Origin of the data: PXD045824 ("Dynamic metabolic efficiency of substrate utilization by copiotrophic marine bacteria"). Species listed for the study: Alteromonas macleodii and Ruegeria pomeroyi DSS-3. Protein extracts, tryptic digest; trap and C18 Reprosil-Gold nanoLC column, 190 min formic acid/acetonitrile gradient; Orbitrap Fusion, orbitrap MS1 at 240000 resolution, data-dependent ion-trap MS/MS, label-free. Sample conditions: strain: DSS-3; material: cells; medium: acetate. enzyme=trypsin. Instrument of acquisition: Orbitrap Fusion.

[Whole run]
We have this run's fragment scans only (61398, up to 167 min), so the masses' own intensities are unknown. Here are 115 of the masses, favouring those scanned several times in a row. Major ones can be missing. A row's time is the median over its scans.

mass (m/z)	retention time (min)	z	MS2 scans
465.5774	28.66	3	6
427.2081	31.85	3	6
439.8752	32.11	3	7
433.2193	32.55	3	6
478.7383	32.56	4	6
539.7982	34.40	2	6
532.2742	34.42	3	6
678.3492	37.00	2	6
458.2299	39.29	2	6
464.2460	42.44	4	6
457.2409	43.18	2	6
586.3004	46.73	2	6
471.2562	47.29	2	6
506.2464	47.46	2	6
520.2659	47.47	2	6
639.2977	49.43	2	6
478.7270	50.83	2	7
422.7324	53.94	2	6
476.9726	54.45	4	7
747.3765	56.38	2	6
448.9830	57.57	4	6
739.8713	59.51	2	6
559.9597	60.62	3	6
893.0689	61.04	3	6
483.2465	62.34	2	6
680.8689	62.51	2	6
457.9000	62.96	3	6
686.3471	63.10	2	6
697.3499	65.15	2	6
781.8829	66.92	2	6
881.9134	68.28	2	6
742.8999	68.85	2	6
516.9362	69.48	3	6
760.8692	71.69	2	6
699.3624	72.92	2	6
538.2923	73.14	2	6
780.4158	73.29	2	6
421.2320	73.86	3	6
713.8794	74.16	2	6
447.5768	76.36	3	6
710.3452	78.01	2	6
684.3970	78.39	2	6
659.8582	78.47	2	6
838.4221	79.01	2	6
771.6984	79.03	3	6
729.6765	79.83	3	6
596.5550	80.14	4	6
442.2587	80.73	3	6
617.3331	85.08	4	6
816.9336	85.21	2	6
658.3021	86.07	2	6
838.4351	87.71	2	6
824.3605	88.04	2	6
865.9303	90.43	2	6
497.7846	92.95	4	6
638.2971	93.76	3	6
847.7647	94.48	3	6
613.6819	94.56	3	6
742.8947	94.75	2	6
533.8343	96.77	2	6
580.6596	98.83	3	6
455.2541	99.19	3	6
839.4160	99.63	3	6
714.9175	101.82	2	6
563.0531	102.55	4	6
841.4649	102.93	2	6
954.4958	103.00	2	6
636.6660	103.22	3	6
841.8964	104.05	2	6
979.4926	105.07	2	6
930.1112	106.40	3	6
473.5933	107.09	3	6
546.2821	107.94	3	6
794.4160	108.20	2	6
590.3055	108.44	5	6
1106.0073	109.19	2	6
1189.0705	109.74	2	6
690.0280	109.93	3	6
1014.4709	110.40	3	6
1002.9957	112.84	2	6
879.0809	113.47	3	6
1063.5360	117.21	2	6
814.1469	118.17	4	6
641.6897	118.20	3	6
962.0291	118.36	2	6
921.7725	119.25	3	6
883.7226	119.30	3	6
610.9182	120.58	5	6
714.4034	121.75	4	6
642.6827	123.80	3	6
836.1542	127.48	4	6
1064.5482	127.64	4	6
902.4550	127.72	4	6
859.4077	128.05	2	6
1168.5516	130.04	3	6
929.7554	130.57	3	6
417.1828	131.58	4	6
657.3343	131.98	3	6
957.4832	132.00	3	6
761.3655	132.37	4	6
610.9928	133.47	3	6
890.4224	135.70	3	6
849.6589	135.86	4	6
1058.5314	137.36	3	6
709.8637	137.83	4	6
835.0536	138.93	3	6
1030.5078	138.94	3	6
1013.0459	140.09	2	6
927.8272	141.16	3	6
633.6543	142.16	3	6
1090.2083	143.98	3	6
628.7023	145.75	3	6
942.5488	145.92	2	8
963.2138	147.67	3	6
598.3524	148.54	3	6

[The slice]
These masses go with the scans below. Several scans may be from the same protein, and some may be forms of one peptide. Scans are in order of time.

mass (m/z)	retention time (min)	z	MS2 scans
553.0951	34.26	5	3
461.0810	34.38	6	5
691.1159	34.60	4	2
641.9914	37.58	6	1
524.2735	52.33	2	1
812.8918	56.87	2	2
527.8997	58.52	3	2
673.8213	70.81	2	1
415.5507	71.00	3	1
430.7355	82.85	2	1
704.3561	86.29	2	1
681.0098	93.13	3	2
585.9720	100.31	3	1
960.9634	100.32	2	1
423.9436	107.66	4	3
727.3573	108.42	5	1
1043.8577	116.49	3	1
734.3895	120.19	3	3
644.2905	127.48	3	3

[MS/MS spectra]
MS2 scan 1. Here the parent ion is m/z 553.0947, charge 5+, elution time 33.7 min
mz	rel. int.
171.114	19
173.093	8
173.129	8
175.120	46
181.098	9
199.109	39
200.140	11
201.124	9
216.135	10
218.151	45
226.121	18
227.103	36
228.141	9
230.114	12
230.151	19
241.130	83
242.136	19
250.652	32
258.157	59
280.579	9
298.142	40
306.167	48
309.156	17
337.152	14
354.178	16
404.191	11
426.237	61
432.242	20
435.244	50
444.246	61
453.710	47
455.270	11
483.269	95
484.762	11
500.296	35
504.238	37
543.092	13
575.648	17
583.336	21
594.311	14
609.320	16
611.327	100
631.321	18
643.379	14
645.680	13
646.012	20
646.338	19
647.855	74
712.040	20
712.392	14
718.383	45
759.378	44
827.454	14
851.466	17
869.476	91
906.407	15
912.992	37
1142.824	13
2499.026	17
Likeliest peptide: TRPQQPTQTAETKPEAKPEAKPEAK, probability 90%
Fragment assignments: 611.327 -> b5, 483.269 -> b4, 869.476 -> y8, 241.130 -> b2-17, 647.855 -> y12^2+, 426.237 -> y4-18, 444.246 -> y4, 258.157 -> b2, 435.244 -> y8^2+, 306.167 -> b5^2+, 218.151 -> y2, 298.142 -> int(PEA), 199.109 -> int(PT), 912.992 -> y17^2+, 227.103 -> int(PE), 583.336 -> a5, 432.242 -> y12^3+, 230.151 -> int(TK), 171.114 -> int(PT-28), 242.136 -> b4^2+, 226.121 -> int(PQ), 851.466 -> y8-18, 354.178 -> int(PQQ), 643.379 -> y6, 230.114 -> int(TQ), 200.140 -> y2-18, 181.098 -> int(PT-18), 201.124 -> y2-17, 173.093 -> int(TA)

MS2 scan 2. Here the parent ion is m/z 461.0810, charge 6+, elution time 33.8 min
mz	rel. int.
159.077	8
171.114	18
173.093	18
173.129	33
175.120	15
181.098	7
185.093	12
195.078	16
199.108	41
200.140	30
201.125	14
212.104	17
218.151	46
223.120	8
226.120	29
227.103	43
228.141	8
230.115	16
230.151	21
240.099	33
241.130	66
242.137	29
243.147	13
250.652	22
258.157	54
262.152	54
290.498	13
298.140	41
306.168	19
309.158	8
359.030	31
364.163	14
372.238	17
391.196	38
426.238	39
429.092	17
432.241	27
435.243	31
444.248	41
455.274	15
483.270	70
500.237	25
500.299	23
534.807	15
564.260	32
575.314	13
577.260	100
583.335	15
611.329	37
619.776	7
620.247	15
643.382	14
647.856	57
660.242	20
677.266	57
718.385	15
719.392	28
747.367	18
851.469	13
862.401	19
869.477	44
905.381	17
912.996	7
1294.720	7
The same neutral mass as scan 1, in a different charge state and at about the same time. Shared peaks include scan 1's y2, y4, y6, y8, y8^2+, y12^2+, y12^3+ and y17^2+.
Likeliest peptide: TRPQQPTQTAETKPEAKPEAKPEAK, probability 90%
Fragment assignments: 483.270 -> b4, 241.130 -> b2-17, 647.856 -> y12^2+, 258.157 -> b2, 218.151 -> y2, 869.477 -> y8, 444.248 -> y4, 298.140 -> int(PEA), 426.238 -> y4-18, 611.329 -> b5, 435.243 -> y8^2+, 200.140 -> y2-18, 242.137 -> b4^2+, 432.241 -> y12^3+, 306.168 -> b5^2+, 583.335 -> a5, 455.274 -> a4, 534.807 -> y10^2+, 201.125 -> y2-17, 643.382 -> y6, 575.314 -> y16^3+, 290.498 -> y8^3+, 851.469 -> y8-18, 912.996 -> y17^2+, 1294.720 -> y12

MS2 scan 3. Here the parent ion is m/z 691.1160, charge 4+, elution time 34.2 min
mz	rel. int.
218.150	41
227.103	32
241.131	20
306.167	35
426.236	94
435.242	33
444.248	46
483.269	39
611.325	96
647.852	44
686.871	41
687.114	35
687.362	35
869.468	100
The same neutral mass as scan 1, in a different charge state. The peaks in common include scan 1's b4, b5, b5^2+, y2, y4, y8, y8^2+ and y12^2+.
Likeliest peptide: TRPQQPTQTAETKPEAKPEAKPEAK, probability 90%
Fragment assignments: 869.468 -> y8, 611.325 -> b5, 426.236 -> y4-18, 444.248 -> y4, 647.852 -> y12^2+, 218.150 -> y2, 686.871 -> parent-17^4+, 483.269 -> b4, 306.167 -> b5^2+, 435.242 -> y8^2+, 227.103 -> int(PE), 241.131 -> b2-17

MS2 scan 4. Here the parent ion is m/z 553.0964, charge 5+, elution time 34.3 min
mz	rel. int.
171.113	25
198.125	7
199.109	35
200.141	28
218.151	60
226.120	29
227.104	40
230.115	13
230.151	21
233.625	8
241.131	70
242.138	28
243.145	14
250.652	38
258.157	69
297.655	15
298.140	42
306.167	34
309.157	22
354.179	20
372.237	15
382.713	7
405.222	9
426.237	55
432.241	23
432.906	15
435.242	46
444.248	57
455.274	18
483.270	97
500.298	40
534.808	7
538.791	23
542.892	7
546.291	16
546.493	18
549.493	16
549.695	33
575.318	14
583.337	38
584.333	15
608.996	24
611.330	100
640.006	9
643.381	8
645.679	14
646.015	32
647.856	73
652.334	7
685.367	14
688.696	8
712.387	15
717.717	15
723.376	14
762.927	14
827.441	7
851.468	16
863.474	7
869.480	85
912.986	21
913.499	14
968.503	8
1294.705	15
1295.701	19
The same neutral mass as scan 2, at another charge and at about the same time. Shared peaks include that scan's y8, y8^2+, y10^2+, y12, y12^2+, y12^3+, y16^3+ and y17^2+.
Likeliest peptide: TRPQQPTQTAETKPEAKPEAKPEAK, probability 99%
Fragment assignments: 611.330 -> b5, 483.270 -> b4, 869.480 -> y8, 647.856 -> y12^2+, 241.131 -> b2-17, 258.157 -> b2, 218.151 -> y2, 444.248 -> y4, 426.237 -> y4-18, 435.242 -> y8^2+, 298.140 -> int(PEA), 227.104 -> int(PE), 583.337 -> a5, 199.109 -> int(PT), 306.167 -> b5^2+, 549.695 -> parent-17^5+, 226.120 -> int(PQ), 242.138 -> b4^2+, 200.141 -> y2-18, 171.113 -> int(PT-28), 608.996 -> y17^3+, 432.241 -> y12^3+, 230.151 -> int(TK), 912.986 -> y17^2+, 354.179 -> int(PQQ), 1295.701 -> y12 M+1, 455.274 -> a4, 546.291 -> b10-18^2+, 549.493 -> parent-18^5+, 851.468 -> y8-18, 1294.705 -> y12, 717.717 -> y20^3+, 297.655 -> b5-17^2+, 685.367 -> y19^3+, 575.318 -> y16^3+, 230.115 -> int(TQ), 405.222 -> b7^2+, 233.625 -> b4-17^2+, 643.381 -> y6, 968.503 -> y18-17^2+, 534.808 -> y10^2+, 652.334 -> int(PEAKPE), 198.125 -> int(PQ-28)

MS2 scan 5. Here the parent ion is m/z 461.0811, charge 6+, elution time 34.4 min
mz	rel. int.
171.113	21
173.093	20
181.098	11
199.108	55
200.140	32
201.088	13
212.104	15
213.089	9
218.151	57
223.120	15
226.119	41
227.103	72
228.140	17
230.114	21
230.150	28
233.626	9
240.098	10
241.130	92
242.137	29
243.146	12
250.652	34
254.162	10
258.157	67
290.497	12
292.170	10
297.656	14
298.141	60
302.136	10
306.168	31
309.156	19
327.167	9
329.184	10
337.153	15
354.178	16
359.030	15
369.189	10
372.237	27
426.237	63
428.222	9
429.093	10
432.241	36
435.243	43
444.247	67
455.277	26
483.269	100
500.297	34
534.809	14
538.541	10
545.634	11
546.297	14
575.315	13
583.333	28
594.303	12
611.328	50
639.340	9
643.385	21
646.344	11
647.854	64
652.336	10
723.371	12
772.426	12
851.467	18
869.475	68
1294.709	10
Same precursor as scan 2. The peaks in common include that scan's y8, y8^2+, y8^3+, y10^2+, y12, y12^2+, y12^3+ and y16^3+.
Likeliest peptide: TRPQQPTQTAETKPEAKPEAKPEAK, probability 90%
Fragment assignments: 483.269 -> b4, 241.130 -> b2-17, 227.103 -> int(PE), 869.475 -> y8, 444.247 -> y4, 258.157 -> b2, 647.854 -> y12^2+, 426.237 -> y4-18, 298.141 -> int(PEA), 218.151 -> y2, 199.108 -> int(PT), 611.328 -> b5, 435.243 -> y8^2+, 226.119 -> int(PQ), 432.241 -> y12^3+, 200.140 -> y2-18, 306.168 -> b5^2+, 242.137 -> b4^2+, 583.333 -> a5, 230.150 -> int(TK), 455.277 -> a4, 230.114 -> int(TQ), 171.113 -> int(PT-28), 643.385 -> y6, 173.093 -> int(TA), 309.156 -> int(QPT-18), 851.467 -> y8-18, 354.178 -> int(PQQ), 212.104 -> int(TQ-18), 534.809 -> y10^2+, 297.656 -> b5-17^2+, 201.088 -> int(AE), 575.315 -> y16^3+, 772.426 -> y7, 290.497 -> y8^3+, 594.303 -> b5-17, 181.098 -> int(PT-18), 1294.709 -> y12, 329.184 -> y3-18, 652.336 -> int(PEAKPE), 254.162 -> int(RP), 302.136 -> int(TAE), 327.167 -> int(QPT), 639.340 -> y12-17^2+, 233.626 -> b4-17^2+

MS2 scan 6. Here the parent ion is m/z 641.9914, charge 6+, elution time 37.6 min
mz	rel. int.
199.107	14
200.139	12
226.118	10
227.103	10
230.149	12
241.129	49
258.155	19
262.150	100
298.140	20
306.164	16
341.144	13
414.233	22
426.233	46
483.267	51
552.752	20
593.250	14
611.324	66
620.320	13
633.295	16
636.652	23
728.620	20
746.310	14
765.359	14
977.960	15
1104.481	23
Compared with scan 4, the neutral mass is about 1085.46 Da heavier. Shared peaks include that scan's b2, b4, b5 and b5^2+. Shifted by that mass, divided by the ion's charge: that scan's y8^2+ to 977.960 (y19^2+ here).
Likeliest peptide: TRPQQPTQTAETKPEAKPEAKPEAKPATGGQTDDSR, probability 60%
Fragment assignments: 262.150 -> y2, 611.324 -> b5, 483.267 -> b4, 241.129 -> b2-17, 426.233 -> int(KPEA), 1104.481 -> y11, 552.752 -> y11^2+, 298.140 -> int(PEA), 258.155 -> b2, 306.164 -> b5^2+, 977.960 -> y19^2+, 765.359 -> y15^2+, 593.250 -> y5, 199.107 -> int(PT), 230.149 -> int(TK), 200.139 -> int(AK), 227.103 -> int(PE), 226.118 -> int(PQ)

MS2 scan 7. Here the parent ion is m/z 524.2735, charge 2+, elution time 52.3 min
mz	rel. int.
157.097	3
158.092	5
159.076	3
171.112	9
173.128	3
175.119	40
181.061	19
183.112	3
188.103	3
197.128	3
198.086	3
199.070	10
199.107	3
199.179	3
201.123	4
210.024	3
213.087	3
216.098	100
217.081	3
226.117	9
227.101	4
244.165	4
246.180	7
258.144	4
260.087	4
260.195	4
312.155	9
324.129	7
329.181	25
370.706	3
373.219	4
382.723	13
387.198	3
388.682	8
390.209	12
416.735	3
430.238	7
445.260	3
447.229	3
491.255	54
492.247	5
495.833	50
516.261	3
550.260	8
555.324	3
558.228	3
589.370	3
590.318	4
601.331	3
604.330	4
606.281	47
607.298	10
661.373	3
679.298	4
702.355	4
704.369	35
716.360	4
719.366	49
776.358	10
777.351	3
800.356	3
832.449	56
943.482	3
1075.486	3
Likeliest peptide: SQLLDTGTGR, probability 99%
Fragment assignments: 216.098 -> b2, 832.449 -> y8, 491.255 -> y5, 719.366 -> y7, 606.281 -> y6, 175.119 -> y1, 329.181 -> b3, 390.209 -> y4, 199.070 -> b2-17, 312.155 -> b3-17, 158.092 -> y1-17, 198.086 -> b2-18, 159.076 -> int(TG), 943.482 -> y9-17, 217.081 -> int(DT), 188.103 -> a2

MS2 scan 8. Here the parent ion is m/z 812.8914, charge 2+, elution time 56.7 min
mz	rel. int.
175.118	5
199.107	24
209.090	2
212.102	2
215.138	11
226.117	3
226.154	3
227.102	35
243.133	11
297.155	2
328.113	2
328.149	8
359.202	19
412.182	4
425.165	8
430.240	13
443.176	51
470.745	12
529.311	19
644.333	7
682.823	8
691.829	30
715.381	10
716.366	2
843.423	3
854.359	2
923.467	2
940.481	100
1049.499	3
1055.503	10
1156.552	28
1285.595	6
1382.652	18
Likeliest peptide: IEPETDPQADVAPSR, probability 99%
Fragment assignments: 940.481 -> y9, 443.176 -> int(PETD), 227.102 -> int(EP), 691.829 -> y13^2+, 1156.552 -> y11, 199.107 -> int(EP-28), 359.202 -> y3, 529.311 -> y5, 1382.652 -> y13, 430.240 -> y4, 470.745 -> y9^2+, 243.133 -> b2, 215.138 -> a2, 1055.503 -> y10, 682.823 -> y13-18^2+, 328.149 -> int(PET), 644.333 -> y6, 1285.595 -> y12, 175.118 -> y1, 412.182 -> int(DPQA), 226.117 -> int(PQ), 843.423 -> y8, 297.155 -> int(PQA), 209.090 -> int(EP-18)

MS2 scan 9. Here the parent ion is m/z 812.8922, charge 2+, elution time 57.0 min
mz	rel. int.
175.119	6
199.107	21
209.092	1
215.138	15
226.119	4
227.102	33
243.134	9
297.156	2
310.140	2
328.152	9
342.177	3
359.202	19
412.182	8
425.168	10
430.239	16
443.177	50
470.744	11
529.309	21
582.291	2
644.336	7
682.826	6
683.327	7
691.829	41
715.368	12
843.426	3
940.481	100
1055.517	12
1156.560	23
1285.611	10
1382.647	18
The same precursor as scan 8 and at about the same time. Recurring here: that scan's y8, y9, y9^2+, y10, y11, y12, y13 and y13^2+.
Likeliest peptide: IEPETDPQADVAPSR, probability 99%
Fragment assignments: 940.481 -> y9, 443.177 -> int(PETD), 691.829 -> y13^2+, 227.102 -> int(EP), 1156.560 -> y11, 199.107 -> int(EP-28), 529.309 -> y5, 359.202 -> y3, 1382.647 -> y13, 430.239 -> y4, 215.138 -> a2, 715.368 -> y7, 1055.517 -> y10, 470.744 -> y9^2+, 1285.611 -> y12, 243.134 -> b2, 328.152 -> int(PET), 412.182 -> int(DPQA), 644.336 -> y6, 683.327 -> y13-17^2+, 682.826 -> y13-18^2+, 175.119 -> y1, 226.119 -> int(PQ), 843.426 -> y8, 342.177 -> y3-17, 582.291 -> int(PQADVA), 310.140 -> int(PET-18), 297.156 -> int(PQA), 209.092 -> int(EP-18)

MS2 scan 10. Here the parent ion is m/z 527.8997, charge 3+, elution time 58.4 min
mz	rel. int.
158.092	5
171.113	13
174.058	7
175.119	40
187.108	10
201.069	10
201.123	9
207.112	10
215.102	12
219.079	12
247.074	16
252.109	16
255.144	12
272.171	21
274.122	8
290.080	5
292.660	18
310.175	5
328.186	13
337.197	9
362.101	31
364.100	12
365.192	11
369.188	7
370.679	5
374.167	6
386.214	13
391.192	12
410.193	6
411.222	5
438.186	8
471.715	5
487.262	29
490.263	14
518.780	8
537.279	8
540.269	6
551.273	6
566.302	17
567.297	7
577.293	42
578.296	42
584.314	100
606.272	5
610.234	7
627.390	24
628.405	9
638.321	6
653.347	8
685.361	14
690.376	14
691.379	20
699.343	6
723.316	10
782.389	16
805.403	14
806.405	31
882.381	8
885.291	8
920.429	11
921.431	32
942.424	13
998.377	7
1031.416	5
Likeliest peptide: LGGHWGDC(cam)DPTNPR, probability 99%
Fragment assignments: 584.314 -> y5, 175.119 -> y1, 487.262 -> y4, 272.171 -> y2, 292.660 -> y5^2+, 566.302 -> y5-18, 252.109 -> int(GGH), 386.214 -> y3, 171.113 -> b2, 255.144 -> y2-17, 365.192 -> b4, 723.316 -> b7, 337.197 -> a4, 438.186 -> int(GGHW), 998.377 -> b9, 369.188 -> y3-17, 551.273 -> b5, 699.343 -> y6, 158.092 -> y1-17, 1031.416 -> y9

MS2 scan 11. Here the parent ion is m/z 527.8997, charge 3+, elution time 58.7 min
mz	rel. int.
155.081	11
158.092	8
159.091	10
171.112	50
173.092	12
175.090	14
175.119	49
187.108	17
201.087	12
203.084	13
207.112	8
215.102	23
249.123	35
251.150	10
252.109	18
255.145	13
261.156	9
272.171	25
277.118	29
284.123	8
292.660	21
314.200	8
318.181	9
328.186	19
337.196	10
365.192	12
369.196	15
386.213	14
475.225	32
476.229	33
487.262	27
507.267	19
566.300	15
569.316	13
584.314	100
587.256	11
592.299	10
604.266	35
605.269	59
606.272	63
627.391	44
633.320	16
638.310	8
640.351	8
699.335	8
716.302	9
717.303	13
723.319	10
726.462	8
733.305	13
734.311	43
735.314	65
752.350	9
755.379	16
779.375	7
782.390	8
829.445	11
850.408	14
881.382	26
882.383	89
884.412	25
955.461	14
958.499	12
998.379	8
Same precursor as scan 10 and at about the same time. Shared peaks include scan 10's b9, y1, y2, y3, y4, y5, y5^2+ and y6.
Likeliest peptide: LGGHWGDC(cam)DPTNPR, probability 99%
Fragment assignments: 584.314 -> y5, 171.112 -> b2, 175.119 -> y1, 487.262 -> y4, 272.171 -> y2, 292.660 -> y5^2+, 252.109 -> int(GGH), 566.300 -> y5-18, 386.213 -> y3, 255.145 -> y2-17, 365.192 -> b4, 723.319 -> b7, 159.091 -> Imm-W, 337.196 -> a4, 998.379 -> b9, 158.092 -> y1-17, 699.335 -> y6

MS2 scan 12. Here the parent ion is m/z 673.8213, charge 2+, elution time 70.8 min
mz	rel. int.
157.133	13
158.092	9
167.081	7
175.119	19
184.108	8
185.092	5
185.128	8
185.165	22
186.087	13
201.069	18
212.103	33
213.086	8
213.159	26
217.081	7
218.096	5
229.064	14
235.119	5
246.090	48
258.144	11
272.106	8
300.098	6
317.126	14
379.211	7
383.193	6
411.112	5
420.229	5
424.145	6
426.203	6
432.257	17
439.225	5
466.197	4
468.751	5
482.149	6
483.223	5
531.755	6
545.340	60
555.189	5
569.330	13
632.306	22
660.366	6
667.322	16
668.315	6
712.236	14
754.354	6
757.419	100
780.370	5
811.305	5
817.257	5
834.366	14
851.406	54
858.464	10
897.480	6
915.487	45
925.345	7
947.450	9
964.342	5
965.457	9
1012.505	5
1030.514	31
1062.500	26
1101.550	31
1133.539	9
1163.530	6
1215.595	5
Likeliest peptide: MNADGTPDIGSIR, probability 99%
Fragment assignments: 757.419 -> y7, 545.340 -> y5, 246.090 -> b2, 915.487 -> y9, 1030.514 -> y10, 1101.550 -> y11, 175.119 -> y1, 432.257 -> y4, 317.126 -> b3, 229.064 -> b2-17, 186.087 -> int(NA), 258.144 -> int(IGS), 858.464 -> y8, 158.092 -> y1-17, 213.086 -> int(PD), 379.211 -> y7^2+, 897.480 -> y9-18, 300.098 -> b3-17, 383.193 -> int(PDIG), 660.366 -> y6, 1215.595 -> y12, 218.096 -> a2, 1012.505 -> y10-18, 185.092 -> int(PD-28)
Likely interfering peptide: ALSELSDPDMAAK (2+, m/z 674.32): 185.128 -> b2, 420.229 -> y4, 632.306 -> y6, 834.366 -> y8, 947.450 -> y9, 1163.530 -> y11

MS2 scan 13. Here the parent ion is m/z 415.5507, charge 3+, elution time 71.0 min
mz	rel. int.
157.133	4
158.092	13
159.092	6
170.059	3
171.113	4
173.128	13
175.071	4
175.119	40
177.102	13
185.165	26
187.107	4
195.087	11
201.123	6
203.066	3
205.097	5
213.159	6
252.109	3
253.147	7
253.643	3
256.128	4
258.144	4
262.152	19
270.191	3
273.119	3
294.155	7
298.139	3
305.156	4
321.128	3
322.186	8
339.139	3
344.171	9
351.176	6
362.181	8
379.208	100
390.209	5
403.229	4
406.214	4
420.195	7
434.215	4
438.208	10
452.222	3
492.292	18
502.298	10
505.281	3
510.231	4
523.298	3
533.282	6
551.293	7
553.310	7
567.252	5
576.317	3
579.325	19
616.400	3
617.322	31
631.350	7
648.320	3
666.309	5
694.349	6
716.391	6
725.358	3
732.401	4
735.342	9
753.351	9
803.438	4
Likeliest peptide: VGHGSIDSLGFR, probability 99%
Fragment assignments: 379.208 -> y3, 175.119 -> y1, 579.325 -> y5, 492.292 -> y4, 158.092 -> y1-17, 177.102 -> int(GF-28), 173.128 -> int(SI-28), 195.087 -> int(GH), 438.208 -> b5, 735.342 -> b8-18, 753.351 -> b8, 362.181 -> y3-17, 322.186 -> y2, 294.155 -> b3, 420.195 -> b5-18, 551.293 -> b6, 201.123 -> int(SI), 533.282 -> b6-18, 351.176 -> b4, 694.349 -> y6, 205.097 -> int(GF), 305.156 -> y2-17, 171.113 -> int(LG), 175.071 -> int(DS-28), 258.144 -> int(GSI), 523.298 -> a6, 203.066 -> int(DS), 252.109 -> int(GHG), 725.358 -> a8, 339.139 -> int(GHGS)

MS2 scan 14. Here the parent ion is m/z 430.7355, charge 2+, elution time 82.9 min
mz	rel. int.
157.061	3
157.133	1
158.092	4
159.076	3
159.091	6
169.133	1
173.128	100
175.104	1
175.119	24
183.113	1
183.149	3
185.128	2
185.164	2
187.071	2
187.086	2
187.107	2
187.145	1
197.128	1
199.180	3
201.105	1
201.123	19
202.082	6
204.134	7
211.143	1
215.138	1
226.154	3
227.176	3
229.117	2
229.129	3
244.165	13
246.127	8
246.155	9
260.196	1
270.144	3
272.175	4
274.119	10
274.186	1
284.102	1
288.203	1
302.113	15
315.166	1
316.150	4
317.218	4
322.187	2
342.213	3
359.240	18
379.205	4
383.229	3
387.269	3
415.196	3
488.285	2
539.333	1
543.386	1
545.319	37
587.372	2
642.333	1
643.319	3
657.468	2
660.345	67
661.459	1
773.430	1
Likeliest peptide: SLDWIAR, probability 99%
Fragment assignments: 173.128 -> a2, 660.345 -> y5, 545.319 -> y4, 175.119 -> y1, 201.123 -> b2, 359.240 -> y3, 302.113 -> int(DW), 274.119 -> int(DW-28), 246.155 -> y2, 159.091 -> Imm-W, 158.092 -> y1-17, 316.150 -> b3, 415.196 -> int(LDW), 229.129 -> y2-17, 342.213 -> y3-17, 643.319 -> y5-17, 185.128 -> int(IA), 229.117 -> int(LD), 157.133 -> int(IA-28), 642.333 -> y5-18, 773.430 -> y6, 183.113 -> b2-18

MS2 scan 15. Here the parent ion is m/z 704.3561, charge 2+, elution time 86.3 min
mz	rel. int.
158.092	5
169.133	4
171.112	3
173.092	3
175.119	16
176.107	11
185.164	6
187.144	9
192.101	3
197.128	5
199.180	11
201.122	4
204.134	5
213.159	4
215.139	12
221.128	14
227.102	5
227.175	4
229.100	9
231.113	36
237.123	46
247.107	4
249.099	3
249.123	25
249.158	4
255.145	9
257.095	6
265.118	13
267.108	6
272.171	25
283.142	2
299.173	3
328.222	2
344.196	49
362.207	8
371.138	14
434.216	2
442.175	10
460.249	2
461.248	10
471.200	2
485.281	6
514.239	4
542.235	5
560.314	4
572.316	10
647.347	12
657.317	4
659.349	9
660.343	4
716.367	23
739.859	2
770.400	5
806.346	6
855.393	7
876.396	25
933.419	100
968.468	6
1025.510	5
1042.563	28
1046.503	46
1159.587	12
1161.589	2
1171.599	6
Likeliest peptide: FTILGC(cam)GSSGGVPR, probability 99%
Fragment assignments: 933.419 -> y10, 344.196 -> b3-18, 1046.503 -> y11, 231.113 -> b2-18, 249.123 -> b2, 876.396 -> y9, 272.171 -> y2, 716.367 -> y8, 175.119 -> y1, 221.128 -> a2, 215.139 -> int(TI), 1159.587 -> y12, 199.180 -> int(IL-28), 572.316 -> y6, 187.144 -> int(TI-28), 255.145 -> y2-17, 659.349 -> y7, 362.207 -> b3, 485.281 -> y5, 158.092 -> y1-17, 197.128 -> int(VP), 169.133 -> int(VP-28), 227.175 -> int(IL), 171.112 -> int(LG), 328.222 -> int(TIL)

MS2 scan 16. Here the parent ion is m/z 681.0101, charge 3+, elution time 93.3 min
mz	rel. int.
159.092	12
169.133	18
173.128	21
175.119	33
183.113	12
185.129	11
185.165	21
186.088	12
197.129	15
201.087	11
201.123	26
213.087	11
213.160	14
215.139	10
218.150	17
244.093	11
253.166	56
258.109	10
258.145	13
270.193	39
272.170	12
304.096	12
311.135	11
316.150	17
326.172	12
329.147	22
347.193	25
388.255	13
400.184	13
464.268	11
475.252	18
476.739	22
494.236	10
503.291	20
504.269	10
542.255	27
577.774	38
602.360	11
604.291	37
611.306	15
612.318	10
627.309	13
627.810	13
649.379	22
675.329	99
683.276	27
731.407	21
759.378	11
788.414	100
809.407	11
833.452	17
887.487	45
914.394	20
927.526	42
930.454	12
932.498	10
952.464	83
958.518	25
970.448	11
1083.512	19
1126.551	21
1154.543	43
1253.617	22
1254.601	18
Likeliest peptide: LRPPGQMGDMAVIAEQAEK, probability 99%
Fragment assignments: 788.414 -> y7, 675.329 -> y6, 952.464 -> b9, 253.166 -> b2-17, 887.487 -> y8, 1154.543 -> b11, 270.193 -> b2, 577.774 -> b11^2+, 604.291 -> y5, 175.119 -> b3-18^2+, 542.255 -> b10^2+, 958.518 -> y9, 347.193 -> y3, 649.379 -> b6, 476.739 -> b9^2+, 329.147 -> int(AEQ), 1253.617 -> b12, 185.165 -> int(VI-28), 1126.551 -> a11, 1083.512 -> b10, 475.252 -> y4, 213.160 -> int(VI), 627.810 -> b12^2+ M+1, 627.309 -> b12^2+, 258.145 -> y2-18, 400.184 -> int(AEQA), 304.096 -> int(MGD), 186.088 -> int(GQ), 311.135 -> int(AEQ-18), 185.129 -> int(IA), 201.087 -> int(AE), 258.109 -> int(EQ)
Likely interfering peptide: AGHEVTGFDMAPVEVAGVTR (3+, m/z 681.67): 494.236 -> b5, 503.291 -> y5, 602.360 -> y6, 731.407 -> y7, 914.394 -> b9, 927.526 -> y9

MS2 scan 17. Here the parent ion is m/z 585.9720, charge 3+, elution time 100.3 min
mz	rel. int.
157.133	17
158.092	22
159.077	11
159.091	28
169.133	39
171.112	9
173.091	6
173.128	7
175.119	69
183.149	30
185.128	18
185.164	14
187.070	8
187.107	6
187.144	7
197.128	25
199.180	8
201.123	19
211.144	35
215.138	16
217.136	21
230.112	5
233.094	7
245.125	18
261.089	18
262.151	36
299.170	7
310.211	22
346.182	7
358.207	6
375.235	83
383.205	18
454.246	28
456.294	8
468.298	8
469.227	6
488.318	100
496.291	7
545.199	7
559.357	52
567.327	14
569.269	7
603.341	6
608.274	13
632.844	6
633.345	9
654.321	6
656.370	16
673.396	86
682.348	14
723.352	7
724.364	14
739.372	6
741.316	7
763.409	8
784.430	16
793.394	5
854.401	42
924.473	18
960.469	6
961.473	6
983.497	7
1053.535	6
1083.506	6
Likeliest peptide: IPVWADGDTQNALLSR, probability 98%
Fragment assignments: 488.318 -> y4, 673.396 -> y6, 375.235 -> y3, 175.119 -> y1, 559.357 -> y5, 854.401 -> b8, 169.133 -> int(PV-28), 262.151 -> y2, 211.144 -> b2, 183.149 -> a2, 159.091 -> Imm-W, 454.246 -> int(PVWA), 197.128 -> int(PV), 158.092 -> y1-17, 310.211 -> b3, 201.123 -> int(LS), 245.125 -> y2-17, 185.128 -> int(AL), 383.205 -> int(PVW), 157.133 -> int(AL-28), 656.370 -> y6-17, 784.430 -> y7-17, 567.327 -> b5, 682.348 -> b6, 159.077 -> int(AD-28), 468.298 -> a4, 187.070 -> int(AD), 173.128 -> int(LS-28), 299.170 -> int(NAL), 496.291 -> b4, 569.269 -> int(PVWAD), 739.372 -> b7, 358.207 -> y3-17, 1083.506 -> b10, 230.112 -> int(TQ)

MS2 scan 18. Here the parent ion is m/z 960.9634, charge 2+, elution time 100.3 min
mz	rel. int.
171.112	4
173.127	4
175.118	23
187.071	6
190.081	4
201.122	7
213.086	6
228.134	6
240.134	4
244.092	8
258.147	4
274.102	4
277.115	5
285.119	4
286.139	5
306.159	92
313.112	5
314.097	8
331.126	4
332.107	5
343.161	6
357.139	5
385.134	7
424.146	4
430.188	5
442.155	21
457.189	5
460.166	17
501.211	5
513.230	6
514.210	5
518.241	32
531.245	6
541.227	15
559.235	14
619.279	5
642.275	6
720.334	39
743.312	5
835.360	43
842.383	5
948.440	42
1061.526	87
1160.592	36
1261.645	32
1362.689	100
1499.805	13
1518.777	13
Likeliest peptide: ESDAGVTTVLIDTTPDMR, probability 99%
Fragment assignments: 1362.689 -> y12, 306.159 -> y2, 1061.526 -> y9, 835.360 -> y7, 948.440 -> y8, 720.334 -> y6, 1160.592 -> y10, 518.241 -> y4, 1261.645 -> y11, 175.118 -> y1, 442.155 -> b5-18, 460.166 -> b5, 541.227 -> b6-18, 559.235 -> b6, 1518.777 -> y14, 314.097 -> b3-18, 244.092 -> int(DAG), 201.122 -> int(VT), 385.134 -> b4-18, 228.134 -> int(AGV), 213.086 -> int(PD), 343.161 -> int(DAGV), 642.275 -> b7-18, 187.071 -> int(DA), 332.107 -> b3, 743.312 -> b8-18, 842.383 -> b9-18, 619.279 -> y5, 501.211 -> y4-17, 274.102 -> int(SDA), 331.126 -> int(SDAG), 173.127 -> int(VT-28)

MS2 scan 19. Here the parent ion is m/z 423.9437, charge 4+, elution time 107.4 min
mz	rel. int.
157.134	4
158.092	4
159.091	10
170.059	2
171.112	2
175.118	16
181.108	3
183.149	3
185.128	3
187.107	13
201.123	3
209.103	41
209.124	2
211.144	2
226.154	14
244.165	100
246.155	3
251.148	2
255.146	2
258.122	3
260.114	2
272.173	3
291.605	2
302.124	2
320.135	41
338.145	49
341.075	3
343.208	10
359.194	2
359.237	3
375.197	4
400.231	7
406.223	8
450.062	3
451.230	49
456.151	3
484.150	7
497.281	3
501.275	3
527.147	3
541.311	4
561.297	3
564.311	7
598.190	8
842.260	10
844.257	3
Likeliest peptide: unidentified

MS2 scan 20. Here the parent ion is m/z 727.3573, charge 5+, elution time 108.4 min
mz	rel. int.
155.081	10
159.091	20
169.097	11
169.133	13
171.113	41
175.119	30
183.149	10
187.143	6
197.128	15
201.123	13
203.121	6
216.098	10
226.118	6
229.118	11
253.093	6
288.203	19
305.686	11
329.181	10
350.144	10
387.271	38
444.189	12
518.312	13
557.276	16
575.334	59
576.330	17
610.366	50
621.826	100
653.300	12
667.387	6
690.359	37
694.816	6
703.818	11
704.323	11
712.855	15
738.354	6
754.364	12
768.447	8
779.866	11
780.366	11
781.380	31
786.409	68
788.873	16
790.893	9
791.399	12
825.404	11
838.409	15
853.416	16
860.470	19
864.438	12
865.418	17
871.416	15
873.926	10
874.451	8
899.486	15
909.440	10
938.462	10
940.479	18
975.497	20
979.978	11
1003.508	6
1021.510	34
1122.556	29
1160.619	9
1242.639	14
Likeliest peptide: AVLTNMHIDLDHDTVAAETPDHITPAYDGMVIR picked at isotope +1, probability 90%
Fragment assignments: 575.334 -> y5, 171.113 -> b2, 387.271 -> y3, 690.359 -> y6, 1021.510 -> y9, 175.119 -> y1, 1122.556 -> y10, 288.203 -> y2, 865.418 -> b16-17^2+, 788.873 -> b14^2+, 853.416 -> y7, 838.409 -> b15^2+, 518.312 -> y4, 780.366 -> b14-17^2+, 779.866 -> b14-18^2+, 909.440 -> b17^2+, 873.926 -> b16^2+, 329.181 -> int(LTN), 350.144 -> int(PDH), 1003.508 -> y9-18, 738.354 -> b13^2+

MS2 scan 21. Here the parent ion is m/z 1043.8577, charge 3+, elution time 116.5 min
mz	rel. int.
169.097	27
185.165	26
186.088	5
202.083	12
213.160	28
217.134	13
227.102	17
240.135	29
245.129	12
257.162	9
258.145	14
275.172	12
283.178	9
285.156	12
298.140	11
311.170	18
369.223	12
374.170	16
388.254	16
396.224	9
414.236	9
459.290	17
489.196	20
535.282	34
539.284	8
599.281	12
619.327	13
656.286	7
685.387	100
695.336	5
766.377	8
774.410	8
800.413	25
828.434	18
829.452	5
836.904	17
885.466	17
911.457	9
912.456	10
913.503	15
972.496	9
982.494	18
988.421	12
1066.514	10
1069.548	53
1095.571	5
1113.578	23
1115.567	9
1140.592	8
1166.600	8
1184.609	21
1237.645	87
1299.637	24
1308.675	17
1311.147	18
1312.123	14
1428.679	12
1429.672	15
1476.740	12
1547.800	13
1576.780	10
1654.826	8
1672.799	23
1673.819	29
Likeliest peptide: NAVNEALAQALAASEEPAAAPAPSGPPLTSGEK, probability 99%
Fragment assignments: 1237.645 -> b13, 1069.548 -> y11, 535.282 -> y11^2+, 240.135 -> int(PAA), 828.434 -> y8, 982.494 -> b10, 311.170 -> int(PAAA), 1308.675 -> y14, 885.466 -> y9, 258.145 -> y2-18, 619.327 -> y13^2+, 1547.800 -> y17, 599.281 -> b6, 285.156 -> b3, 298.140 -> int(EPA), 912.456 -> b9 M+1, 911.457 -> b9, 972.496 -> y10, 257.162 -> a3, 1166.600 -> b12, 774.410 -> y17^2+, 1140.592 -> y12, 766.377 -> b8-17, 186.088 -> b2, 695.336 -> b7-17, 1095.571 -> b11

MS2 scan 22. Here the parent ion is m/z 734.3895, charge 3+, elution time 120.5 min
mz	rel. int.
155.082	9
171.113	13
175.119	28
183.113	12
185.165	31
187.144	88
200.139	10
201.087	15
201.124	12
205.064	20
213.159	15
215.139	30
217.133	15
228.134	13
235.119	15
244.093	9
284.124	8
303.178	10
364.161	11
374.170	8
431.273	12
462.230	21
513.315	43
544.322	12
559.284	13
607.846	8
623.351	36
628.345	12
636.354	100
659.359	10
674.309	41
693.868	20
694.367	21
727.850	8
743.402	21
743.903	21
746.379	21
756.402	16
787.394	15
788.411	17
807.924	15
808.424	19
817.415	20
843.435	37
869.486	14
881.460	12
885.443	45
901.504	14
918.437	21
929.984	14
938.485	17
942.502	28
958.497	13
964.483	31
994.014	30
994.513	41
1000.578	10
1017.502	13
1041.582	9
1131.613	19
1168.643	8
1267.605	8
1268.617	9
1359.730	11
Likeliest peptide: TIAGPFEVDGPGGPIAFRPFR, probability 99%
Fragment assignments: 636.354 -> y12^2+, 187.144 -> a2, 994.513 -> y19^2+ M+1, 994.014 -> y19^2+, 215.139 -> b2, 175.119 -> y1, 694.367 -> y13^2+ M+1, 743.903 -> y14^2+ M+1, 743.402 -> y14^2+, 693.868 -> y13^2+, 808.424 -> y15^2+ M+1, 807.924 -> y15^2+, 929.984 -> y17^2+, 958.497 -> y18^2+, 881.460 -> y16^2+, 374.170 -> int(PFE), 607.846 -> y11^2+

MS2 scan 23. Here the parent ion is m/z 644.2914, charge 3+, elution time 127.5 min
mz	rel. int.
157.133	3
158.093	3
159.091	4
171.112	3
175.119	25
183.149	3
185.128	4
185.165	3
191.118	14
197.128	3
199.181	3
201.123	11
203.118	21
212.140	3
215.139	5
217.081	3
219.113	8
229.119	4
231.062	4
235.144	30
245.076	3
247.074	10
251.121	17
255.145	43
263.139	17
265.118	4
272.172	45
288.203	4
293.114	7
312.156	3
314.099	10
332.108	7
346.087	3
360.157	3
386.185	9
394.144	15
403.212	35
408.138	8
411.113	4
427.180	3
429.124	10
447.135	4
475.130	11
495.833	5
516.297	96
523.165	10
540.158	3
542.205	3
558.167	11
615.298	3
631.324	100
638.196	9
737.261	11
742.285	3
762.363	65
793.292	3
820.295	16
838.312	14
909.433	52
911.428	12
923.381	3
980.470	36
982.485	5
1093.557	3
Likeliest peptide: VYEDDDTLAFMDIMPR, probability 99%
Fragment assignments: 631.324 -> y5, 516.297 -> y4, 762.363 -> y6, 909.433 -> y7, 272.172 -> y2, 255.145 -> y2-17, 980.470 -> y8, 403.212 -> y3, 235.144 -> a2, 175.119 -> y1, 263.139 -> b2, 820.295 -> b7-18, 394.144 -> int(FMD), 191.118 -> int(AF-28), 838.312 -> b7, 737.261 -> b6, 201.123 -> int(DI-28), 475.130 -> int(EDDD), 523.165 -> int(YEDD), 247.074 -> int(MD), 314.099 -> int(DDT-18), 386.185 -> y3-17, 408.138 -> int(YED), 219.113 -> int(AF), 293.114 -> int(YE), 332.108 -> int(DDT), 215.139 -> int(TL), 265.118 -> int(YE-28), 229.119 -> int(DI), 231.062 -> int(DD), 185.128 -> int(LA), 447.135 -> int(DDDT), 197.128 -> int(TL-18), 217.081 -> int(DT), 157.133 -> int(LA-28), 360.157 -> int(MDI), 1093.557 -> y9, 158.093 -> y1-17, 346.087 -> int(DDD), 245.076 -> int(ED)

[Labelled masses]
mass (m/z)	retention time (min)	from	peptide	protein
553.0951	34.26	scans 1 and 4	TRPQQPTQTAETKPEAKPEAKPEAK	TonB domain protein, putative (Q5LNU3)
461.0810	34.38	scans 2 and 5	TRPQQPTQTAETKPEAKPEAKPEAK	TonB domain protein, putative (Q5LNU3)
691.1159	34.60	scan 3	TRPQQPTQTAETKPEAKPEAKPEAK	TonB domain protein, putative (Q5LNU3)
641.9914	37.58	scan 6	TRPQQPTQTAETKPEAKPEAKPEAKPATGGQTDDSR (uncertain)	TonB domain protein, putative (Q5LNU3), if the peptide is right
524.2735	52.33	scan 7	SQLLDTGTGR	Metallo-beta-lactamase domain-containing protein (Q5LPV6)
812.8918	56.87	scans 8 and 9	IEPETDPQADVAPSR	TonB domain protein, putative (Q5LNU3)
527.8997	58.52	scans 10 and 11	LGGHWGDC(cam)DPTNPR	Metallo-beta-lactamase domain-containing protein (Q5LPV6)
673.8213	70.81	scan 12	MNADGTPDIGSIR	TonB domain protein, putative (Q5LNU3)
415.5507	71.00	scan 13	VGHGSIDSLGFR	Metallo-beta-lactamase domain-containing protein (Q5LPV6)
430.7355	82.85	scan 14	SLDWIAR	Metallo-beta-lactamase domain-containing protein (Q5LPV6)
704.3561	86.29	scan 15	FTILGC(cam)GSSGGVPR	Metallo-beta-lactamase domain-containing protein (Q5LPV6)
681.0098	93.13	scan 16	LRPPGQMGDMAVIAEQAEK	HIT family protein (Q5LTM7)
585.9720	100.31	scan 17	IPVWADGDTQNALLSR	Metallo-beta-lactamase domain-containing protein (Q5LPV6)
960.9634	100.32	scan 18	ESDAGVTTVLIDTTPDMR	Metallo-beta-lactamase domain-containing protein (Q5LPV6)
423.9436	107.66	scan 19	not assigned	-
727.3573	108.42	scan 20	AVLTNMHIDLDHDTVAAETPDHITPAYDGMVIR picked at isotope +1	Metallo-beta-lactamase domain-containing protein (Q5LPV6)
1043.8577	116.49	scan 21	NAVNEALAQALAASEEPAAAPAPSGPPLTSGEK	TonB domain protein, putative (Q5LNU3)
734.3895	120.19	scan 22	TIAGPFEVDGPGGPIAFRPFR	Metallo-beta-lactamase domain-containing protein (Q5LPV6)
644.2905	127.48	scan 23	VYEDDDTLAFMDIMPR	HIT family protein (Q5LTM7)

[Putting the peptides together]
- Scans 1, 2, 3, 4, 5, 8, 9, 12 and 21: 4 peptides of TonB domain protein, putative (SPO3110, Q5LNU3). These scans cover residues 193-207, 213-237, 249-281 and 312-324 of its 380 residues. Scan 6 may belong here too.
- Scans 7, 10, 11, 13, 14, 15, 17, 18, 20 and 22: 9 peptides of Metallo-beta-lactamase domain-containing protein (SPO2743, Q5LPV6). These scans cover residues 7-34, 47-74, 105-120, 141-173, 219-225 and 231-263 of its 266 residues.
- Scans 16 and 23: 2 peptides of HIT family protein (SPO1386, Q5LTM7). These scans cover residues 22-37 and 114-132 of its 138 residues.